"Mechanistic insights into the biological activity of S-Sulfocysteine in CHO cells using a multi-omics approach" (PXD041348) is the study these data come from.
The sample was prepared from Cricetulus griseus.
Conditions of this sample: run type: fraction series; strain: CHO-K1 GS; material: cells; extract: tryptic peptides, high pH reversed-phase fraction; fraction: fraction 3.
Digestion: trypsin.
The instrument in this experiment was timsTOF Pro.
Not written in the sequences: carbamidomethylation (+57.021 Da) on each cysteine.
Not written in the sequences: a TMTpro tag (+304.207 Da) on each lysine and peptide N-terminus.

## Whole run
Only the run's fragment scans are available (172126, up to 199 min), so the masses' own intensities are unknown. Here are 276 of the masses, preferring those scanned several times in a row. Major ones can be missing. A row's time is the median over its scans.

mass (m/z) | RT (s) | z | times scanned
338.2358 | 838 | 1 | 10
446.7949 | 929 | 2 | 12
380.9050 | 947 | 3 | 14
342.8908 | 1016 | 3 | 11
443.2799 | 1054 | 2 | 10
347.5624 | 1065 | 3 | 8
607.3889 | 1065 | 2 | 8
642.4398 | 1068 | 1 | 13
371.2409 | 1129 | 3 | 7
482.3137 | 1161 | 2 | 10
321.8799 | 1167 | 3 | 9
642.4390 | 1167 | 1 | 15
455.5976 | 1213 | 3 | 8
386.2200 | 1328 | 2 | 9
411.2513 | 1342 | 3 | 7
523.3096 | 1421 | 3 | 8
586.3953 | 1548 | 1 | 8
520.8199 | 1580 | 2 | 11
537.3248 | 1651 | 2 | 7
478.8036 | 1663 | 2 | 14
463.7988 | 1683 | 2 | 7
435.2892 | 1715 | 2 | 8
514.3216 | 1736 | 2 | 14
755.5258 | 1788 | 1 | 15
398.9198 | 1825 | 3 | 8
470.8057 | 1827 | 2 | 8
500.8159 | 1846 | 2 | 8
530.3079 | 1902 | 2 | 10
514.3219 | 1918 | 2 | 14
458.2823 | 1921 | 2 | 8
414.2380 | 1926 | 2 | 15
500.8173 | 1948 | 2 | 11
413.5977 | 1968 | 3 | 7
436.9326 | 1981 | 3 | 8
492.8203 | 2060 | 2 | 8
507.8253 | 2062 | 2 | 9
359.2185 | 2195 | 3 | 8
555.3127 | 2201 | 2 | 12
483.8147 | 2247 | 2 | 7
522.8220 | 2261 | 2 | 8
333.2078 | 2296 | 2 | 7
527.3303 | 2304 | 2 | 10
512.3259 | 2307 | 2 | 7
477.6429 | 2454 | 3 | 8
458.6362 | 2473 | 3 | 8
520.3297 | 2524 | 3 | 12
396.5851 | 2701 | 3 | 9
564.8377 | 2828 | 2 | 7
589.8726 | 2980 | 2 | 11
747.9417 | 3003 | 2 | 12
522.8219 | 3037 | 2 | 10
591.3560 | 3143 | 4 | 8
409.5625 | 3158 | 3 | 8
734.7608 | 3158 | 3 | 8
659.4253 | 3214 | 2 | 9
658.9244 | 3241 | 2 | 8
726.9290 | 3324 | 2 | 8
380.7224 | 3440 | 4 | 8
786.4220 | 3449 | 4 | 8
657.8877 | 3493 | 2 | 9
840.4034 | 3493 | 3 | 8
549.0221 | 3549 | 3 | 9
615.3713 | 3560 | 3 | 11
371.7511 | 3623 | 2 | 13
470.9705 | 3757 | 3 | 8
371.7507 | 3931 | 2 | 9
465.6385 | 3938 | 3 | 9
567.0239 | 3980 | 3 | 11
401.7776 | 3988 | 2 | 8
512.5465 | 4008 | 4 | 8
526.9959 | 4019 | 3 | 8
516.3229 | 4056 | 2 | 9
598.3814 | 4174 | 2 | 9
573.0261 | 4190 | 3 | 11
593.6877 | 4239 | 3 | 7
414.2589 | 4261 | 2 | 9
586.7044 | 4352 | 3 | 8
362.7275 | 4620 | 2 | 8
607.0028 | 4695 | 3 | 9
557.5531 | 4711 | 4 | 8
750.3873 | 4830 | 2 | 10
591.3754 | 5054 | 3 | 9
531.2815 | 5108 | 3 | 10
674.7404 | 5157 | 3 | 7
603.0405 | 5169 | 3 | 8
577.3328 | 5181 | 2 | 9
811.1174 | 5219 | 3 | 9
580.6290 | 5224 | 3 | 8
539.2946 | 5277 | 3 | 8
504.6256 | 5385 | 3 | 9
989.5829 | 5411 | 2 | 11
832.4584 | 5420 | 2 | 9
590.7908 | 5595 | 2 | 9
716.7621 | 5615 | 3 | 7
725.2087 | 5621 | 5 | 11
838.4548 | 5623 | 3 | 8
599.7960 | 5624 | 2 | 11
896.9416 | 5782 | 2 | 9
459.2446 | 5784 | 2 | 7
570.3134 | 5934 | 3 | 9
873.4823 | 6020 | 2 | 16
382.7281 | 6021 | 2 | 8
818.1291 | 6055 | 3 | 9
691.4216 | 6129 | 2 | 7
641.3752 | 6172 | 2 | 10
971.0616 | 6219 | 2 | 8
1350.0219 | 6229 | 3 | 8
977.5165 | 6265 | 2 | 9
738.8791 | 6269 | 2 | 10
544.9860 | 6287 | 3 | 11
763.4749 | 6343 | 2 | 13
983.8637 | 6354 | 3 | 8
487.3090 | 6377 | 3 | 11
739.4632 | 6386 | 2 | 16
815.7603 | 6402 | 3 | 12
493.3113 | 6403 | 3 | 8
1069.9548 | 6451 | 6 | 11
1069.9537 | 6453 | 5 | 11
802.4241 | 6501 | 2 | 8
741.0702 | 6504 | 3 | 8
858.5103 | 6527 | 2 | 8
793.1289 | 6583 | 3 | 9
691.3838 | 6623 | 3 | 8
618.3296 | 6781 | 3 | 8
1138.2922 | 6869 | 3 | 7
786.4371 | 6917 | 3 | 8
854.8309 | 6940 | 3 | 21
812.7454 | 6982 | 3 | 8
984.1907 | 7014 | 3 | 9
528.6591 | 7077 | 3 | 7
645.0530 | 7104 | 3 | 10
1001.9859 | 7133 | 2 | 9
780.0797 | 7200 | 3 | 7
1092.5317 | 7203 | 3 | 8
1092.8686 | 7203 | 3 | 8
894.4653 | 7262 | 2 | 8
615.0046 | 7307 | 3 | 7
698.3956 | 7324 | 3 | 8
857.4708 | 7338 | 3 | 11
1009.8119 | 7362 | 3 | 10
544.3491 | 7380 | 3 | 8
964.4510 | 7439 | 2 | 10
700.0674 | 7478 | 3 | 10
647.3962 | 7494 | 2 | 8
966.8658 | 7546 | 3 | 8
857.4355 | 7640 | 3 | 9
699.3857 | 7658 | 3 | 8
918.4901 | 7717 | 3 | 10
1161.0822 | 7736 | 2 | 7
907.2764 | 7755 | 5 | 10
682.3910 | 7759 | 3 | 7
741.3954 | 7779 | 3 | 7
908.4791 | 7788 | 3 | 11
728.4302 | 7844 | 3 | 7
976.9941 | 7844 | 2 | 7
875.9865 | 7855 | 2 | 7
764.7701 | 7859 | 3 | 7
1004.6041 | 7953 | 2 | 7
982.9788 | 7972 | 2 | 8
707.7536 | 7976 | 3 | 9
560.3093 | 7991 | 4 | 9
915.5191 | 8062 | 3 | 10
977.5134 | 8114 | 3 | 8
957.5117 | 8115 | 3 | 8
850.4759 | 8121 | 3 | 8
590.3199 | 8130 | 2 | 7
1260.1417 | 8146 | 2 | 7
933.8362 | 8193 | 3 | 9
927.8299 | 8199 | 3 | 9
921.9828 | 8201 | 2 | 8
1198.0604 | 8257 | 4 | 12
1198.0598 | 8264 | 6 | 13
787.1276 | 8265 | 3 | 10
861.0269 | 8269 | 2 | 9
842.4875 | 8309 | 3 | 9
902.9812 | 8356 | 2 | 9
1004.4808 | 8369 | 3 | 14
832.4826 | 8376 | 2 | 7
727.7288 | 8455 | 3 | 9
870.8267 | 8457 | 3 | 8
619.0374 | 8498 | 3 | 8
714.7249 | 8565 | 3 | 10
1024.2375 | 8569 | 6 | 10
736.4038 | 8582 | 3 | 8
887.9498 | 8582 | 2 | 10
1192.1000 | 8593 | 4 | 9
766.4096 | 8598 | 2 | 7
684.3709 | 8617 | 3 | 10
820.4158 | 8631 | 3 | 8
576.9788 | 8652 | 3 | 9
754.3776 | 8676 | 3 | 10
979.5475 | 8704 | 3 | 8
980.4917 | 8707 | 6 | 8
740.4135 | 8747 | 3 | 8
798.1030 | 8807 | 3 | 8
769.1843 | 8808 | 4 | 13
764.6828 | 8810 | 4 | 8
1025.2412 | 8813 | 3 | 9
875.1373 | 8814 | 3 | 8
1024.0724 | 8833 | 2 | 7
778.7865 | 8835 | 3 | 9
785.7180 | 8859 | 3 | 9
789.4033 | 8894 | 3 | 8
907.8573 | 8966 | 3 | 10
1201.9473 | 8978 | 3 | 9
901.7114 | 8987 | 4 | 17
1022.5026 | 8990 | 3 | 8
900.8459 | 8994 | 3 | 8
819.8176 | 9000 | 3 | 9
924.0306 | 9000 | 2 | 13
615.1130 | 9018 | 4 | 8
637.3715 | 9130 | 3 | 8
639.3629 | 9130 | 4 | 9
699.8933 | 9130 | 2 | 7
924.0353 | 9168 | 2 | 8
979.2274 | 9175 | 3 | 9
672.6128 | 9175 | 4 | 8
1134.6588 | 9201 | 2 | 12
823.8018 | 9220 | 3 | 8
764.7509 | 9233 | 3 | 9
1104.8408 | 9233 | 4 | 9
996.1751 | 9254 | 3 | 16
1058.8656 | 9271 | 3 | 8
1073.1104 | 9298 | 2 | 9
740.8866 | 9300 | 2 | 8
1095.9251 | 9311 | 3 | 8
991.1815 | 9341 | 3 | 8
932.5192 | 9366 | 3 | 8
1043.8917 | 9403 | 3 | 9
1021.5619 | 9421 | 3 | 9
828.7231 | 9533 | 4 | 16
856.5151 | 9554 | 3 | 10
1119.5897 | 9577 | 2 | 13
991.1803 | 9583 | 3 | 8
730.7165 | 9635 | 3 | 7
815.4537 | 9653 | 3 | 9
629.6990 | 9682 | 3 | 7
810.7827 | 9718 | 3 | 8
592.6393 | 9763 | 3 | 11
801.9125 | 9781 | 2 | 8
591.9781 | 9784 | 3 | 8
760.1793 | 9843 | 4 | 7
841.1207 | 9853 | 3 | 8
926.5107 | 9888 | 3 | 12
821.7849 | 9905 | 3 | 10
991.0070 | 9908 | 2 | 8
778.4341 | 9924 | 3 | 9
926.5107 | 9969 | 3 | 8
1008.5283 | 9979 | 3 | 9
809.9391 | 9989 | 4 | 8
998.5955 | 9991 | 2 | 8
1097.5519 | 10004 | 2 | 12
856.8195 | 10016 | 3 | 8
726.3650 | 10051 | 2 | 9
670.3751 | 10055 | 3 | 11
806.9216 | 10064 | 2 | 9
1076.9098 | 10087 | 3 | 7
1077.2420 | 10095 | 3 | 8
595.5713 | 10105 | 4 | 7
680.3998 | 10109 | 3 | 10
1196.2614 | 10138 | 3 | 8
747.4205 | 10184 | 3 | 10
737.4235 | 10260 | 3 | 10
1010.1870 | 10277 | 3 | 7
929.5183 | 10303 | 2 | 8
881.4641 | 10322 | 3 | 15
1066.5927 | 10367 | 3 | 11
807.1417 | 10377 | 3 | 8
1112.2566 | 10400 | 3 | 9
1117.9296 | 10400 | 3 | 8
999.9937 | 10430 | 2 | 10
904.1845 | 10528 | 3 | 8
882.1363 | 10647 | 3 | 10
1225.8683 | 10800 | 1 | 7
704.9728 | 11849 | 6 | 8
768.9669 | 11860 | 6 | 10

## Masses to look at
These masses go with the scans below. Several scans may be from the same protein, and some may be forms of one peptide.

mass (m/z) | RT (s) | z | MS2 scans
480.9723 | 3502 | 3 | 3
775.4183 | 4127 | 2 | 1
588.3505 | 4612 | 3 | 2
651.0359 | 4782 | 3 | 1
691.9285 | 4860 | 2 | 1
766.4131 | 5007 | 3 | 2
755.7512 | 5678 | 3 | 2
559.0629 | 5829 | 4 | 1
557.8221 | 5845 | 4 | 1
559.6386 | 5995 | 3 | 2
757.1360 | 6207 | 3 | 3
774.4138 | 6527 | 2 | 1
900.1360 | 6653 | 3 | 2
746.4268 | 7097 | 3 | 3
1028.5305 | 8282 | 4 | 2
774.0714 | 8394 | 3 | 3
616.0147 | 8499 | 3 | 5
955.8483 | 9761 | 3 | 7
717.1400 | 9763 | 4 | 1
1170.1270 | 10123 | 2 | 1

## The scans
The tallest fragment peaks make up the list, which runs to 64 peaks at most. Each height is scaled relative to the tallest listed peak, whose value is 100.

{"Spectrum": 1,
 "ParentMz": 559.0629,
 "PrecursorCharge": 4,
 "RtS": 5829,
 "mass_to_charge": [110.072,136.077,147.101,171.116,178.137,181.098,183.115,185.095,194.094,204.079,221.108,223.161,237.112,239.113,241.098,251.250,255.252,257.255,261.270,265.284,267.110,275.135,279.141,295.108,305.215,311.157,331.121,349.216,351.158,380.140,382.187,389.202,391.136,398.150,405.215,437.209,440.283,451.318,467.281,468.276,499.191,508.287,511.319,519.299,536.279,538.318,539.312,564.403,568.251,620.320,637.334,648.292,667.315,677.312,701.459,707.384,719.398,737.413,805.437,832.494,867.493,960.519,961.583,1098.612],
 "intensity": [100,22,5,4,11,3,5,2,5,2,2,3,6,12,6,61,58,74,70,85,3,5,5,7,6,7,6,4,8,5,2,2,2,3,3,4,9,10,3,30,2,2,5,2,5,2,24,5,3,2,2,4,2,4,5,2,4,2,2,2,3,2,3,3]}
Proposed peptides: {"YAPTEVGLHEMHIK": "confident"}
Ions assigned: imm H (110.072); imm Y (136.077); intact tag (305.215); int HEM-H2O (380.140); int MHI (382.187); int HEM (398.150); int GLHE (437.209); a1 (440.283); y1 (451.318); b1 (468.276); a2 (511.319); b2 (539.312); y2 (564.403); y3 (701.459); b4-H2O (719.398); b4 (737.413); y4 (832.494)

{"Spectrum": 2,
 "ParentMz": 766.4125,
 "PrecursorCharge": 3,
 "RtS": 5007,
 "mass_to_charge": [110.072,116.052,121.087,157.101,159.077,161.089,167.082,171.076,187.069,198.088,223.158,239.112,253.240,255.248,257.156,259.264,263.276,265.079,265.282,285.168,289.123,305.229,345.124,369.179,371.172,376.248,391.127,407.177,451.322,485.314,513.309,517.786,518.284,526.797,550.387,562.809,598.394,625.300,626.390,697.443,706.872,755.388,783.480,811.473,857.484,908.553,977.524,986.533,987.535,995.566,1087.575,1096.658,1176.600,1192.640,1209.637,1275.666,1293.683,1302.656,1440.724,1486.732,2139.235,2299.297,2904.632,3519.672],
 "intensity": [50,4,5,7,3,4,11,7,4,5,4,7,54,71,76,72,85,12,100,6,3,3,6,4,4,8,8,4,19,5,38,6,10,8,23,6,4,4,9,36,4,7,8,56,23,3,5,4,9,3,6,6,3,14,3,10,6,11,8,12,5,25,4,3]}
Proposed peptides: {"AHIANPSGASTECFVK": "confident"}
Ions assigned: imm H (110.072); int AS (159.077); b2++ (257.156); b1 (376.248); int TEC (391.127); int CFV (407.177); y1 (451.322); a2 (485.314); b2 (513.309); b8-H2O++ (517.786); b8-NH3++ (518.284); b8++ (526.797); y2 (550.387); a3 (598.394); b3 (626.390); b4 (697.443); a5 (783.480); b5 (811.473); y4 (857.484); y5 (986.533); b7 (995.566); y6 (1087.575); b10-H2O (1192.640); b11-H2O (1293.683); y9 (1302.656); b12 (1440.724); y11 (1486.732)

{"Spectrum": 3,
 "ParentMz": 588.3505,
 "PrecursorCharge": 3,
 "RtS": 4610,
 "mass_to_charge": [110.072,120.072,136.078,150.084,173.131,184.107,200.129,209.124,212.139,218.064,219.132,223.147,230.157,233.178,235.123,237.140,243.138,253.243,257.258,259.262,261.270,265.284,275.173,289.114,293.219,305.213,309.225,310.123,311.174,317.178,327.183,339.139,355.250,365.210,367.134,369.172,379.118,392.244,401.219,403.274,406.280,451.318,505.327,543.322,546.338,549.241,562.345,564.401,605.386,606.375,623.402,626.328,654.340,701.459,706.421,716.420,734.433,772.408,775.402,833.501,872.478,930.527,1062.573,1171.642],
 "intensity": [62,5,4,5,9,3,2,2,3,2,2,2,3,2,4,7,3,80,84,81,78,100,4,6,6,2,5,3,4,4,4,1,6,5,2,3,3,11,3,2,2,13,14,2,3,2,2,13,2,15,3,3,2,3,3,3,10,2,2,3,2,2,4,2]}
Proposed peptides: {"SLTQVGGDHIK": "confident"}
Ions assigned: imm H (110.072); intact tag (305.213); int GGDH (367.134); b1 (392.244); y1 (451.318); b2 (505.327); y2 (564.401); b3 (606.375); y3 (701.459); b4-H2O (716.420); b4 (734.433); b5 (833.501); y6 (930.527); b8 (1062.573)

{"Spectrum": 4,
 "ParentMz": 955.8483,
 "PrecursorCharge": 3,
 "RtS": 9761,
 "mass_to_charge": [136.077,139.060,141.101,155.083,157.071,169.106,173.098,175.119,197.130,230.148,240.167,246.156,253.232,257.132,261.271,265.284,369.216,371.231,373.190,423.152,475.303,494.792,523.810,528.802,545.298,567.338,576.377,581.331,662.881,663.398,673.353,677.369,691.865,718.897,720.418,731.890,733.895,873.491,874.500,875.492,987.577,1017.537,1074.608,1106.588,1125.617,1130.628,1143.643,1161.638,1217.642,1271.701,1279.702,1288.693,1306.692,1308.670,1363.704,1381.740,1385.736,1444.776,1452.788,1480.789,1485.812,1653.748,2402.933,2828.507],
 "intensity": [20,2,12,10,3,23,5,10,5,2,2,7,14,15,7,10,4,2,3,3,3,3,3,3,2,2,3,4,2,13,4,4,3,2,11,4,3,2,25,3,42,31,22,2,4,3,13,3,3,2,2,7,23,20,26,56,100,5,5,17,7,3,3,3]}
Proposed peptides: {"VTASGPGLSSYGVPASLPVEFAIDAR": "confident"}
Ions assigned: imm Y (136.077); int GP (155.083); y1 (175.119); int VP (197.130); y2 (246.156); y5 (545.298); b3 (576.377); b4 (663.398); b5 (720.418); y14-H2O++ (733.895); b7 (874.500); b8 (987.577); y9 (1017.537); b9 (1074.608); y10 (1130.628); b10-H2O (1143.643); b10 (1161.638); y11 (1217.642); y12 (1288.693); b11-H2O (1306.692); b12-H2O (1363.704); b12 (1381.740); y13 (1385.736); b13 (1480.789)

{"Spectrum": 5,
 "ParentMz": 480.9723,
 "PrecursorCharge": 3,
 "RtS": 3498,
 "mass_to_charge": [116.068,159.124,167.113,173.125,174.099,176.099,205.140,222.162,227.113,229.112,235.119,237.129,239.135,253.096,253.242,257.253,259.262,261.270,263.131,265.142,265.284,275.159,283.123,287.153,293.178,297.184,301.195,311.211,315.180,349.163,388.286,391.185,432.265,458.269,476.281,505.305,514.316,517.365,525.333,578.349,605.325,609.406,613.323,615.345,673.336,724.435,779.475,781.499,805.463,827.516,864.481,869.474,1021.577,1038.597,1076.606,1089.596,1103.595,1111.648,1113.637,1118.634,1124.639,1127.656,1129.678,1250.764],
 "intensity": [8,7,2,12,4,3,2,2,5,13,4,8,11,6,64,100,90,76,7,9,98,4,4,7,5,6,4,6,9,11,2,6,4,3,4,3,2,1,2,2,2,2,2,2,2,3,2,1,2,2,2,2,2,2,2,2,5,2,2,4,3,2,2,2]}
Proposed peptides: {"VKESITR": "fairly confident"}
Ions assigned: y4-H2O (458.269); y4 (476.281); y5 (605.325)

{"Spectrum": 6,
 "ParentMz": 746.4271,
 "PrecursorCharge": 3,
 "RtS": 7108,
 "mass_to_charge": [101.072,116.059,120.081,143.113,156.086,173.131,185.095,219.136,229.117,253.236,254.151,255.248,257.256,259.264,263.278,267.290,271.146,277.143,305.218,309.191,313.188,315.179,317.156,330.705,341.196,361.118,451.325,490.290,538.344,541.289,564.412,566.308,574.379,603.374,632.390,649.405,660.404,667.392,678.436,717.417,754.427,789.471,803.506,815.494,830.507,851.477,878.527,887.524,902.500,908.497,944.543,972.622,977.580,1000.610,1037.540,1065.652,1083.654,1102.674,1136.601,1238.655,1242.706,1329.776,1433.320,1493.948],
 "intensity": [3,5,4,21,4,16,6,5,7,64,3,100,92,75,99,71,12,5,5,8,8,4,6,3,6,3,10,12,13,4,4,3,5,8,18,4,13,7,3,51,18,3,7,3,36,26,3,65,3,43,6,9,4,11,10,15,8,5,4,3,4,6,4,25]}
Proposed peptides: {"GAGIGGLGITVEGPSESK": "confident"}
Ions assigned: y1 (451.325); b3 (490.290); y2 (538.344); b4 (603.374); b5 (660.404); y3 (667.392); b6 (717.417); y4 (754.427); b7 (830.507); y5 (851.477); b8 (887.524); y6 (908.497); b9 (1000.610); y7 (1037.540); b10-H2O (1083.654); y8 (1136.601); b12 (1329.776)

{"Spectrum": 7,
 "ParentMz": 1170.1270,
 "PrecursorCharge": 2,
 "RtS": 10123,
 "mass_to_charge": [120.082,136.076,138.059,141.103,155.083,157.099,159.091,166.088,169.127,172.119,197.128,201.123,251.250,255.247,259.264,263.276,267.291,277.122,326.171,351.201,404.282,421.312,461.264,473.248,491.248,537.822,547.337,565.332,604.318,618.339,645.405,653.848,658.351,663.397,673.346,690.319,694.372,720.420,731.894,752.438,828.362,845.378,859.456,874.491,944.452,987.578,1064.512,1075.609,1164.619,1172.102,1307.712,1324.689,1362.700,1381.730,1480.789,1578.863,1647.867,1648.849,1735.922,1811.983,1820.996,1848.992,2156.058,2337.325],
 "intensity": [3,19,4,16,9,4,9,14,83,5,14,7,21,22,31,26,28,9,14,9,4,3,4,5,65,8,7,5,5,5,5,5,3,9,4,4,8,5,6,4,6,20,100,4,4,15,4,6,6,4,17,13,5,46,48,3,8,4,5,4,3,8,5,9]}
Against scan 4, this peptide measures about 526.28 Da lighter. The peaks in common include that scan's b4, b5, b7, b8, b12 and b13. Shifted by that mass: that scan's y9 to 491.248 (y4 here), y13 to 859.456 (y8 here).
Proposed peptides: {"VTASGPGLSSYGVPASLPVEF": "confident"}
Ions assigned: imm F (120.082); imm Y (136.076); int GP (155.083); y1 (166.088); int VP (197.128); int LS (201.123); y2-H2O (277.122); int PVE (326.171); b1 (404.282); y4-H2O (473.248); y4 (491.248); int PASLPV (565.332); b4 (663.397); y6-H2O (673.346); b5 (720.420); y8 (859.456); b7 (874.491); b8 (987.578); b11 (1324.689); b12 (1381.730); b13 (1480.789); b16 (1735.922); a17 (1820.996); b17 (1848.992)

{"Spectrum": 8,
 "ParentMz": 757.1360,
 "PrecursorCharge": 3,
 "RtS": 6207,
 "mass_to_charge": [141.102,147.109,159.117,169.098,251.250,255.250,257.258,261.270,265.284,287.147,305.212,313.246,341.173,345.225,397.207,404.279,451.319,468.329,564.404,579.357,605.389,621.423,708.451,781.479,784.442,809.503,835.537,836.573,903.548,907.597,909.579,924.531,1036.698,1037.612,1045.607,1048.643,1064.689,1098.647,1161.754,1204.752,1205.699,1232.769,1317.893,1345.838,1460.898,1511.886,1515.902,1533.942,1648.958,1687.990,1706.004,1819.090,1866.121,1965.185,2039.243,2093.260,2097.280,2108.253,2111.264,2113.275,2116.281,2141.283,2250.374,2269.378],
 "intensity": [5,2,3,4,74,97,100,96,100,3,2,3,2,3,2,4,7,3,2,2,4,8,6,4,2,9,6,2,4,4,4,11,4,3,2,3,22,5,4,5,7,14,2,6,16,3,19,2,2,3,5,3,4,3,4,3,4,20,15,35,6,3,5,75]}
Proposed peptides: {"VKVEPAIDTSGIK": "confident"}
Ions assigned: intact tag (305.212); b1 (404.279); y1 (451.319); b3++ (468.329); y2 (564.404); y3 (621.423); y4 (708.451); b9++ (781.479); y5 (809.503); b2 (836.573); y6 (924.531); a4 (1036.698); y7 (1037.612); b4 (1064.689); b5 (1161.754); y9 (1205.699); b6 (1232.769); b8 (1460.898); b10 (1648.958); b11-H2O (1687.990); b11 (1706.004); b12 (1819.090); y12 (1866.121); prec (2269.378)

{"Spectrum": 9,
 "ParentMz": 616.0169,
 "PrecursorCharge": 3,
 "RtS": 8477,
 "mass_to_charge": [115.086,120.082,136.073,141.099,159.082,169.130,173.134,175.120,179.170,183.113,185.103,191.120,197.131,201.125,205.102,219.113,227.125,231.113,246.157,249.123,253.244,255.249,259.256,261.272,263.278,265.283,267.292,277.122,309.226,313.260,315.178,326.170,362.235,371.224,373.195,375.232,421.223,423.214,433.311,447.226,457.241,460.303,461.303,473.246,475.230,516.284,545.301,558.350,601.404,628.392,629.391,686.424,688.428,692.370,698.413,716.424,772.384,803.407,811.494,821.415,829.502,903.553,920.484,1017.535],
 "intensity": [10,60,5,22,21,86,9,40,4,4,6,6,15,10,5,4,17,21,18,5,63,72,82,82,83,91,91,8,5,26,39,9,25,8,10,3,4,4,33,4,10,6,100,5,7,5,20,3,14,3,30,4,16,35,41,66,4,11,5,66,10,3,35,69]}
Compared with scan 4, the neutral mass is about 1019.49 Da lighter. Recurring here: that scan's y1, y2, y5 and y9. Moved by the same mass: scan 4's b13 to 461.303 (b2 here).
Proposed peptides: {"GVPASLPVEFAIDAR": "confident"}
Ions assigned: imm F (120.082); y1 (175.120); int SL-H2O (183.113); int SL (201.125); int FA (219.113); y2 (246.157); int PVE (326.170); b1 (362.235); a2 (433.311); int VEFA (447.226); y4-NH3 (457.241); b2 (461.303); y5 (545.301); b3 (558.350); b4 (629.391); a5 (688.428); y6 (692.370); b5-H2O (698.413); b5 (716.424); y7-H2O (803.407); b6-H2O (811.494); y7 (821.415); b6 (829.502); y8 (920.484); y9 (1017.535)

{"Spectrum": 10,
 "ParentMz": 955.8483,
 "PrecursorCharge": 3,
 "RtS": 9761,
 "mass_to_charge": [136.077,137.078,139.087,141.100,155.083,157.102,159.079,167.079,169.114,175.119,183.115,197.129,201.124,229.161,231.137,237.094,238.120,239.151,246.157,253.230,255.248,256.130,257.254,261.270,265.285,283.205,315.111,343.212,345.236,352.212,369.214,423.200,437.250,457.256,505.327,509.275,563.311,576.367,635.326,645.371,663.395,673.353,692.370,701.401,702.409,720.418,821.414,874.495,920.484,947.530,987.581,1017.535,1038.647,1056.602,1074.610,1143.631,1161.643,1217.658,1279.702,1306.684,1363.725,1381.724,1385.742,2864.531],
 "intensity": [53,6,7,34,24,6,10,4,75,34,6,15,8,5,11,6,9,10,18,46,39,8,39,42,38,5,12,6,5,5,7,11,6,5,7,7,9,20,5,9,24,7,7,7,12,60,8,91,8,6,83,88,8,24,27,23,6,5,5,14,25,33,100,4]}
The same precursor as scan 4 and at about the same time. Recurring here: scan 4's b9, b10, b12, y1, y2, y9, y11 and y13.
Proposed peptides: {"VTASGPGLSSYGVPASLPVEFAIDAR": "confident"}
Ions assigned: imm Y (136.077); int GP (155.083); y1 (175.119); int VP (197.129); int LS (201.124); int PAS-H2O (238.120); y2 (246.157); int PAS (256.130); int PASL (369.214); b2 (505.327); y9++ (509.275); b3 (576.367); b4 (663.395); y6 (692.370); b5-H2O (702.409); b5 (720.418); y7 (821.414); b7 (874.495); y8 (920.484); b8 (987.581); y9 (1017.535); b9-H2O (1056.602); b9 (1074.610); b10-H2O (1143.631); b10 (1161.643); y11 (1217.658); b11-H2O (1306.684); b12-H2O (1363.725); b12 (1381.724); y13 (1385.742)

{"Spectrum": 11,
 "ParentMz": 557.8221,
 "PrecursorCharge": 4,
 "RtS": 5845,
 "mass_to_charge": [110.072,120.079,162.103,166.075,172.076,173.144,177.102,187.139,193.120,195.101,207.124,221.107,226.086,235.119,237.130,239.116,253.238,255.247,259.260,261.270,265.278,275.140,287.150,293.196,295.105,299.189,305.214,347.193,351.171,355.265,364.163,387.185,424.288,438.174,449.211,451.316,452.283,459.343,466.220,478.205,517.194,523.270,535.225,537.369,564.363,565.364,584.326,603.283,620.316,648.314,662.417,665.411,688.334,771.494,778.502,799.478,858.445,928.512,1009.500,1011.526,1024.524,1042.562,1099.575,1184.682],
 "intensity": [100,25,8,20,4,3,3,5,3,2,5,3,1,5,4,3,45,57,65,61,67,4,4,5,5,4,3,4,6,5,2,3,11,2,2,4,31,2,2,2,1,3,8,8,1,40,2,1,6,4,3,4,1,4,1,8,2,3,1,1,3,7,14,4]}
Proposed peptides: {"FIPHENGIHTIDVK": "confident"}
Ions assigned: imm H (110.072); imm F (120.079); intact tag (305.214); int PHE (364.163); a1 (424.288); int HENG (438.174); y1 (451.316); b1 (452.283); int PHEN (478.205); int PHENG (535.225); a2 (537.369); b2 (565.364); b3 (662.417); y3 (665.411); y4 (778.502); b4 (799.478); b5 (928.512); b6 (1042.562); b7 (1099.575)

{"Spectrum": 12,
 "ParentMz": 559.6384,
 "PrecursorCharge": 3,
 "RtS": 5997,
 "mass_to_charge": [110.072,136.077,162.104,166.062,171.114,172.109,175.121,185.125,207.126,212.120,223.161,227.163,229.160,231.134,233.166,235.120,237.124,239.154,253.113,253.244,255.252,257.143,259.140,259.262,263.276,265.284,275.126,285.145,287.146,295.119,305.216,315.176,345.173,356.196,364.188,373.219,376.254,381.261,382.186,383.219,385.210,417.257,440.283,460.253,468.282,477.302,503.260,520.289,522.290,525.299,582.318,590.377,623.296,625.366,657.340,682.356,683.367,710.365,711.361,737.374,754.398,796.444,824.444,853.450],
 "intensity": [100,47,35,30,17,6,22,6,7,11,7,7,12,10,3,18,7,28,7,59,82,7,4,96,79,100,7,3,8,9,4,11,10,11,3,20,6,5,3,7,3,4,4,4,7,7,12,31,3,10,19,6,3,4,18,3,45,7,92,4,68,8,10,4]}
Proposed peptides: {"YGGELVPHFPTR": "confident"}
Ions assigned: imm H (110.072); imm Y (136.077); y1 (175.121); y2-NH3 (259.140); intact tag (305.216); y3-NH3 (356.196); y3 (373.219); int PHF (382.186); a1 (440.283); b1 (468.282); y4-NH3 (503.260); y4 (520.289); b2 (525.299); b3 (582.318); y5 (657.340); a4 (683.367); b4 (711.361); y6-NH3 (737.374); y6 (754.398); b5 (824.444)

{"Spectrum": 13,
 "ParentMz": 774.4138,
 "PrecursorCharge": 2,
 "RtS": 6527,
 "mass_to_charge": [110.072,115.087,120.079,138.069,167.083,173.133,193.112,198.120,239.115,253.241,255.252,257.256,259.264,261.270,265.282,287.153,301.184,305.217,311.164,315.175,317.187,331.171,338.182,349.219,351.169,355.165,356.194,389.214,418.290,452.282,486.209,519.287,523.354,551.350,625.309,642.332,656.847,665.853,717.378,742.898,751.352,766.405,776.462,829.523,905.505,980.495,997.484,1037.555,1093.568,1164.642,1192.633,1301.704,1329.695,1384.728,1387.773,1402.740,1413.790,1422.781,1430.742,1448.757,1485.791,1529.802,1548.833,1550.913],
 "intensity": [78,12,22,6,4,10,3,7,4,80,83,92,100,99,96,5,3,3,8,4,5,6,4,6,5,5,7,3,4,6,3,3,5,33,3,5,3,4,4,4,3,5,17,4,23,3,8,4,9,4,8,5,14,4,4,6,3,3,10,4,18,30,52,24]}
Proposed peptides: {"FVPQEMGVHTV": "confident"}
Ions assigned: imm H (110.072); imm F (120.079); intact tag (305.217); y3-H2O (338.182); y3 (356.194); b1 (452.282); a2 (523.354); b2 (551.350); y6-H2O (625.309); b4 (776.462); b5 (905.505); y9 (997.484); b7 (1093.568); a8 (1164.642); b8 (1192.633); a9 (1301.704); b9 (1329.695); a10 (1402.740); b10 (1430.742)

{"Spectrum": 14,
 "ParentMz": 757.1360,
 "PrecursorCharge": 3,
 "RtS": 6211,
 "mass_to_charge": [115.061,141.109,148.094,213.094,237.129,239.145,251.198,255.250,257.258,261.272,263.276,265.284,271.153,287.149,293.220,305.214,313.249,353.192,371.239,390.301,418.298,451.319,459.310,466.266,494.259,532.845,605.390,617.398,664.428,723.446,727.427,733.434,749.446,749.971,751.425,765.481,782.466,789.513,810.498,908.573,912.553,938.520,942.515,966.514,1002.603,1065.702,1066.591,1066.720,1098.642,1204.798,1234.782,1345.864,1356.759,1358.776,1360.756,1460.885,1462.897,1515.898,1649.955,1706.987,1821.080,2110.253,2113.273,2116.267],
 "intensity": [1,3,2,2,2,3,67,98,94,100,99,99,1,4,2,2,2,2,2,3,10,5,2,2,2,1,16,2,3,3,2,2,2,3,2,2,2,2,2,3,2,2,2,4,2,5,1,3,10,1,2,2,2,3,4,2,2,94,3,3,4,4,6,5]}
Proposed peptides: {"VKVEPAIDTSGIK": "fairly confident"}
Ions assigned: intact tag (305.214); y1 (451.319); b4++ (532.845); b7-H2O++ (664.428); b7 (1345.864); b8 (1460.885)

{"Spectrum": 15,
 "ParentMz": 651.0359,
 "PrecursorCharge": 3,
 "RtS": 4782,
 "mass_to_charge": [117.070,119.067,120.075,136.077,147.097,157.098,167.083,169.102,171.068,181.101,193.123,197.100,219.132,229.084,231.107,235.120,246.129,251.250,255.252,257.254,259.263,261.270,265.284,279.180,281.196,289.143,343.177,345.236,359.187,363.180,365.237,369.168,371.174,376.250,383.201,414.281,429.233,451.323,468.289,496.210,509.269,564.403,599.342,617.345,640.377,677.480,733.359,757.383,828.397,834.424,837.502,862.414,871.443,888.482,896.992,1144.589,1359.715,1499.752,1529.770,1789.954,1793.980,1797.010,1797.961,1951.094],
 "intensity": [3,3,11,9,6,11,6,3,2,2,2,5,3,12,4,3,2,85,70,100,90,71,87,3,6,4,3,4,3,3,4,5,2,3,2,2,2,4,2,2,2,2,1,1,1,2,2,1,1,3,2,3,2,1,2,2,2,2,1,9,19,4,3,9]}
Proposed peptides: {"APSGRDEPCLLK": "fairly confident"}
Ions assigned: b1 (376.250); y1 (451.323); b7++ (509.269); y2 (564.403); b4-H2O (599.342); y3 (677.480); y4 (837.502); b6-NH3 (871.443); b6 (888.482); prec (1951.094)

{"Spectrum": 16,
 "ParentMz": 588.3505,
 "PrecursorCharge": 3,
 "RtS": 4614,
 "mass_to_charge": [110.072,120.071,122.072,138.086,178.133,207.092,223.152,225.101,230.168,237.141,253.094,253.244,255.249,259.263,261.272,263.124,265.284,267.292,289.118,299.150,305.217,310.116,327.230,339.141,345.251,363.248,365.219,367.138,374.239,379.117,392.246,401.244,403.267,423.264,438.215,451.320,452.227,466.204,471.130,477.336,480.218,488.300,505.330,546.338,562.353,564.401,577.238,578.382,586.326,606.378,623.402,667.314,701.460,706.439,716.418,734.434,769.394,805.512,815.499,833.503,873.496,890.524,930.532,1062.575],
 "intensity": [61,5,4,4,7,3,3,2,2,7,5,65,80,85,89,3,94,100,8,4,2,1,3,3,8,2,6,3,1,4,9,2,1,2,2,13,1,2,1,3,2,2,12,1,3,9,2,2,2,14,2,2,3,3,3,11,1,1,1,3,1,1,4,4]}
Same precursor as scan 3 and at about the same time. Recurring here: scan 3's b3, b4, b5, b8, y1, y2, y3 and y6.
Proposed peptides: {"SLTQVGGDHIK": "confident"}
Ions assigned: imm H (110.072); b1 (392.246); y1 (451.320); a2 (477.336); b2 (505.330); y2 (564.401); a3 (578.382); b3 (606.378); y3 (701.460); a4 (706.439); b4-H2O (716.418); b4 (734.434); a5 (805.512); b5-H2O (815.499); b5 (833.503); b6 (890.524); y6 (930.532); b8 (1062.575)

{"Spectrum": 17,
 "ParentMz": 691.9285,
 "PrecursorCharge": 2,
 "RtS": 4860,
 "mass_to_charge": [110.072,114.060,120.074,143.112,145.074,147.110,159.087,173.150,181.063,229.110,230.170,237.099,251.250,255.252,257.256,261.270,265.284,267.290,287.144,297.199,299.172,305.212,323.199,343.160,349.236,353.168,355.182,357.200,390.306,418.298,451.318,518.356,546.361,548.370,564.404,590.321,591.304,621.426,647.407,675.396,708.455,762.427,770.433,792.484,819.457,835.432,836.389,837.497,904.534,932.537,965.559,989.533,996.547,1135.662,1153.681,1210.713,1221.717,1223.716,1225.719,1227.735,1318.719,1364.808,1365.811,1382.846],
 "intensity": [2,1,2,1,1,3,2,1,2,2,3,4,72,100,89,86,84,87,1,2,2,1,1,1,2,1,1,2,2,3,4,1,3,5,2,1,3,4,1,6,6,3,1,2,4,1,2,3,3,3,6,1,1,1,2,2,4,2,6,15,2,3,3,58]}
Proposed peptides: {"LQESGLK": "leaning"}
Ions assigned: intact tag (305.212); a1 (390.306); b1 (418.298); y1 (451.318); a2 (518.356); b2 (546.361); y2 (564.404); y3 (621.426); a3 (647.407); b3 (675.396); y4 (708.455); b4 (762.427); b5 (819.457); y5 (837.497); b6 (932.537); y6 (965.559); prec (1382.846)

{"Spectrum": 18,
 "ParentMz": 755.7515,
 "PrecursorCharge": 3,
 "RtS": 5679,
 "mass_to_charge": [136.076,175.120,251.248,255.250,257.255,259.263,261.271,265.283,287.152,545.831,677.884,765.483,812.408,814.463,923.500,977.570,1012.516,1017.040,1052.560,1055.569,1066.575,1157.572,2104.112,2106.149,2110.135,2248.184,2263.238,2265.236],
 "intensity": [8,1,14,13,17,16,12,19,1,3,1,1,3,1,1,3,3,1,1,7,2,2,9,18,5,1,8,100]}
Proposed peptides: {"DGTYAVTYIPDKTGR": "fairly confident"}
Ions assigned: imm Y (136.076); y1 (175.120); y7++ (545.831); y9++ (677.884); y4 (765.483); b5 (812.408); y14++ (923.500); y6 (977.570); b7 (1012.516); b8-H2O (1157.572); prec (2265.236)

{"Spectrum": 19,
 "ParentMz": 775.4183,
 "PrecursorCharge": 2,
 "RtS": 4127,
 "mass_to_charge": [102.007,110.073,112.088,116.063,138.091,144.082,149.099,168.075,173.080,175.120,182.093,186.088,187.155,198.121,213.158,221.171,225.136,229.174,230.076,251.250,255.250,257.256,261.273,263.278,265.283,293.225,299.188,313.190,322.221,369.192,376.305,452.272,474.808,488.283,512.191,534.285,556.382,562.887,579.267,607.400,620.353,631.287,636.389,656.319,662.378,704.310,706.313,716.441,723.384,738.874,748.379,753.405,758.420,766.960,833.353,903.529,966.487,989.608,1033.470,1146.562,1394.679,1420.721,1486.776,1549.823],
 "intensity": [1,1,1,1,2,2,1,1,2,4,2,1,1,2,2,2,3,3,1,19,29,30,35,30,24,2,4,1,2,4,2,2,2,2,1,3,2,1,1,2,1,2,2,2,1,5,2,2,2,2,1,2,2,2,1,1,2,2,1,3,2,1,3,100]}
Proposed peptides: {"VIVTEGCQPSR": "fairly confident"}
Ions assigned: imm R-NH3 (112.088); y1 (175.120); y6 (704.310); y7 (833.353); b6 (903.529); y9 (1033.470); y10 (1146.562); prec (1549.823)

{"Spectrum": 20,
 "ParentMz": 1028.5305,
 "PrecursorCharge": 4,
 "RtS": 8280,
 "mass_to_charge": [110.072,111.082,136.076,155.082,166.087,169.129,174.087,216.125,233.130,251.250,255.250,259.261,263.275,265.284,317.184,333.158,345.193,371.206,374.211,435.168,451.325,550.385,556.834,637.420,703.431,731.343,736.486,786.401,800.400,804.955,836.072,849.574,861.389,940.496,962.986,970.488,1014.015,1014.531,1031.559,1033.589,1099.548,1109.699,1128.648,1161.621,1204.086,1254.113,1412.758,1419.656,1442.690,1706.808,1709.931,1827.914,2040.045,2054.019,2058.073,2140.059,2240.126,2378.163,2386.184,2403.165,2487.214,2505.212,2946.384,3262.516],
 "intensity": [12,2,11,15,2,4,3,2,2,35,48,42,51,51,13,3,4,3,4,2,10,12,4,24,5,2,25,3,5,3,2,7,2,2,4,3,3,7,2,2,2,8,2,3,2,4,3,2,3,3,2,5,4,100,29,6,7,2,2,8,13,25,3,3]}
Proposed peptides: {"GLVEPVNVM(+15.99)DN(-17.03)GDGTHTVTYTPSQEGPYIVSVK": "doubtful", "GLVEPVNVM(+15.99)DNGDGTHTVTYTPSQ(-17.03)EGPYIVSVK": "doubtful"}
Ions assigned for the leading candidate: imm H (110.072); imm Y (136.076); y1 (451.325); y2 (550.385); y3 (637.420); b4 (703.431); y4 (736.486); y5 (849.574); y7 (1109.699); b19 (2240.126); b20 (2403.165); b21-NH3 (2487.214); b28 (3262.516)

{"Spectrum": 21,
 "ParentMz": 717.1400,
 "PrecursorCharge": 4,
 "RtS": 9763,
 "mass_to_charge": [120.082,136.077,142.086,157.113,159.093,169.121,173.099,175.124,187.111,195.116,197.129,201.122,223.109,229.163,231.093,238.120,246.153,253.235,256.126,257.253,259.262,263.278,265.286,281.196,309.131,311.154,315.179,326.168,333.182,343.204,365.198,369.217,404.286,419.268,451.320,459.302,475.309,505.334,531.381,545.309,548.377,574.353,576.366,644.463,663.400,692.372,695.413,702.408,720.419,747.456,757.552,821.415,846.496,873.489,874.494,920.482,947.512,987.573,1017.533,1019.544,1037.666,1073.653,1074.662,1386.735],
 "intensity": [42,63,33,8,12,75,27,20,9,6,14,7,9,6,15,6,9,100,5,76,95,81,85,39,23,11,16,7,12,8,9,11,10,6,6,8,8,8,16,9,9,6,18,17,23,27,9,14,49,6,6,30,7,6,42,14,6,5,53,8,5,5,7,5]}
The same neutral mass as scan 4, at another charge and at about the same time. The peaks in common include scan 4's b3, b4, b5, b7, b8, y2, y5 and y9.
Proposed peptides: {"VTASGPGLSSYGVPASLPVEFAIDAR": "confident"}
Ions assigned: imm F (120.082); imm Y (136.077); y2 (246.153); int PVE (326.168); b1 (404.286); b2 (505.334); y5 (545.309); a3 (548.377); b3 (576.366); b4 (663.400); y6 (692.372); b5-H2O (702.408); b5 (720.419); y7 (821.415); a7 (846.496); b7 (874.494); y8 (920.482); b8 (987.573); y9 (1017.533)

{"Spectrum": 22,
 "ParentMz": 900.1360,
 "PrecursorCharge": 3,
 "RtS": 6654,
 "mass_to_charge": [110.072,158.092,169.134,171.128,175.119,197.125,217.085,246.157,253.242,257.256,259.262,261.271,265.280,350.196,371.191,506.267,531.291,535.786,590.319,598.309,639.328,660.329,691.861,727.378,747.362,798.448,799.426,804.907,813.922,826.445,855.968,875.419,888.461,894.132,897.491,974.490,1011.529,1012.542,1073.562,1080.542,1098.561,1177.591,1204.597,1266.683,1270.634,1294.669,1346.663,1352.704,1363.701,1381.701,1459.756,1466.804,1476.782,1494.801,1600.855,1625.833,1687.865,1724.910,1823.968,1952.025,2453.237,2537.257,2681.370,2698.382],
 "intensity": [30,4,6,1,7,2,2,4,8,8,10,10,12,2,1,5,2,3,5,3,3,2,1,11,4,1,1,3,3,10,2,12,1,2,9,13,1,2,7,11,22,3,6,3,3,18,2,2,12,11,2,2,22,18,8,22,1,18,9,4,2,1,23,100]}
Proposed peptides: {"NGNHVANSPVSIMVVQSEIGDAR": "confident"}
Ions assigned: imm H (110.072); y1-NH3 (158.092); y1 (175.119); y2 (246.157); int SPVS (371.191); b7++ (506.267); y5 (531.291); b3 (590.319); b9++ (598.309); b10-NH3++ (639.328); y6 (660.329); b4 (727.378); y7 (747.362); a5 (798.448); b13-NH3++ (804.907); b5 (826.445); y8 (875.419); prec-H2O+++ (894.132); b6 (897.491); y9 (974.490); b7 (1011.529); y10 (1073.562); b8-H2O (1080.542); b8 (1098.561); b9-H2O (1177.591); y11 (1204.597); a10 (1266.683); b10 (1294.669); b11-H2O (1363.701); b11 (1381.701); a12 (1466.804); b12-H2O (1476.782); b12 (1494.801); b13 (1625.833); y16 (1687.865); b14 (1724.910); b15 (1823.968); b16 (1952.025); b21 (2453.237); prec (2698.382)

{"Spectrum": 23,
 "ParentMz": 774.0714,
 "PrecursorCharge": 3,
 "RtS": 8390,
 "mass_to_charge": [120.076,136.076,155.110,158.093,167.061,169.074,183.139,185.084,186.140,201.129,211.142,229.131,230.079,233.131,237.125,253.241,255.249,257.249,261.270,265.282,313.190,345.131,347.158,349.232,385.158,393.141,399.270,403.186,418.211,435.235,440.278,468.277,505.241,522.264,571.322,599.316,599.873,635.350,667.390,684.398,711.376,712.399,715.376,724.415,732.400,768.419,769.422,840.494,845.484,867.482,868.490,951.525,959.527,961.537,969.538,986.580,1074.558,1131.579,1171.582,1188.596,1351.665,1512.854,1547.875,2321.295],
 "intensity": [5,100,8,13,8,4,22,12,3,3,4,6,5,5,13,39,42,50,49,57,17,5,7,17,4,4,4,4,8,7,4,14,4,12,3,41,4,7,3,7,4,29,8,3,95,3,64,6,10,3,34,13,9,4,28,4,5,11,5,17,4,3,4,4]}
Proposed peptides: {"YMIGVTYGGDNIPLSPYR": "confident"}
Ions assigned: imm Y (136.076); y1-NH3 (158.093); int IP (211.142); int YGGD (393.141); y3-NH3 (418.211); y3 (435.235); a1 (440.278); b1 (468.277); y4-NH3 (505.241); y4 (522.264); a2 (571.322); b2 (599.316); y5 (635.350); a3 (684.398); b3 (712.399); y6-NH3 (715.376); y6 (732.400); b4 (769.422); a5 (840.494); y7 (845.484); b5 (868.490); b6-H2O (951.525); y8 (959.527); b6 (969.538); y9 (1074.558); y10 (1131.579); y11-NH3 (1171.582); y11 (1188.596); y12 (1351.665)

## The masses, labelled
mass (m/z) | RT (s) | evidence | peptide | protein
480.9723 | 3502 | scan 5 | VKESITR | Flnb
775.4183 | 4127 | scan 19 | VIVTEGCQPSR | Flnb
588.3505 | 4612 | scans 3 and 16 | SLTQVGGDHIK | Flnb
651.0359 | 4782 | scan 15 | APSGRDEPCLLK | Flnb
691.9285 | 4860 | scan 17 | LQESGLK (uncertain) | Flnb, if the peptide is right
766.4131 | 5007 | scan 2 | AHIANPSGASTECFVK | Flnb
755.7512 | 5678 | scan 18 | DGTYAVTYIPDKTGR | Flnb
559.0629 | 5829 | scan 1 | YAPTEVGLHEMHIK | Flnb
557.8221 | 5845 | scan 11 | FIPHENGIHTIDVK | Flnb
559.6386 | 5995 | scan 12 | YGGELVPHFPTR | Flnb
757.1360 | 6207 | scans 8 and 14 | VKVEPAIDTSGIK | Flnb
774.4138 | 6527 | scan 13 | FVPQEMGVHTV | Flnb
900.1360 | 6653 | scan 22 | NGNHVANSPVSIMVVQSEIGDAR | Flnb
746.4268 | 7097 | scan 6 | GAGIGGLGITVEGPSESK | Flnb
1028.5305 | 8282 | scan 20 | GLVEPVNVM(+15.99)DN(-17.03)GDGTHTVTYTPSQEGPYIVSVK (only a guess) | Flnb, if the peptide is right
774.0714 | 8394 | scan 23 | YMIGVTYGGDNIPLSPYR | Flnb
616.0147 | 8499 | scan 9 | GVPASLPVEFAIDAR | Flnb
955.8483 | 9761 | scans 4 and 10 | VTASGPGLSSYGVPASLPVEFAIDAR | Flnb
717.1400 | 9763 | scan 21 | VTASGPGLSSYGVPASLPVEFAIDAR | Flnb
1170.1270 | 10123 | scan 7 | VTASGPGLSSYGVPASLPVEF | Flnb

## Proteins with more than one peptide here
- Scans 1, 2, 3, 4, 5, 6, 7, 8, 9, 10, 11, 12, 13, 14, 15, 16, 18, 19, 21, 22 and 23: 17 peptides of Filamin, beta (Flnb, G3HFM4). These scans cover residues 1208-1232, 1257-1283, 1320-1330, 1355-1372, 1520-1545, 1573-1605, 1788-1801, 1944-1955, 1981-2003, 2095-2101, 2157-2167 and 2347-2360 of its 2602 residues. Scans 17 and 20 may belong here too.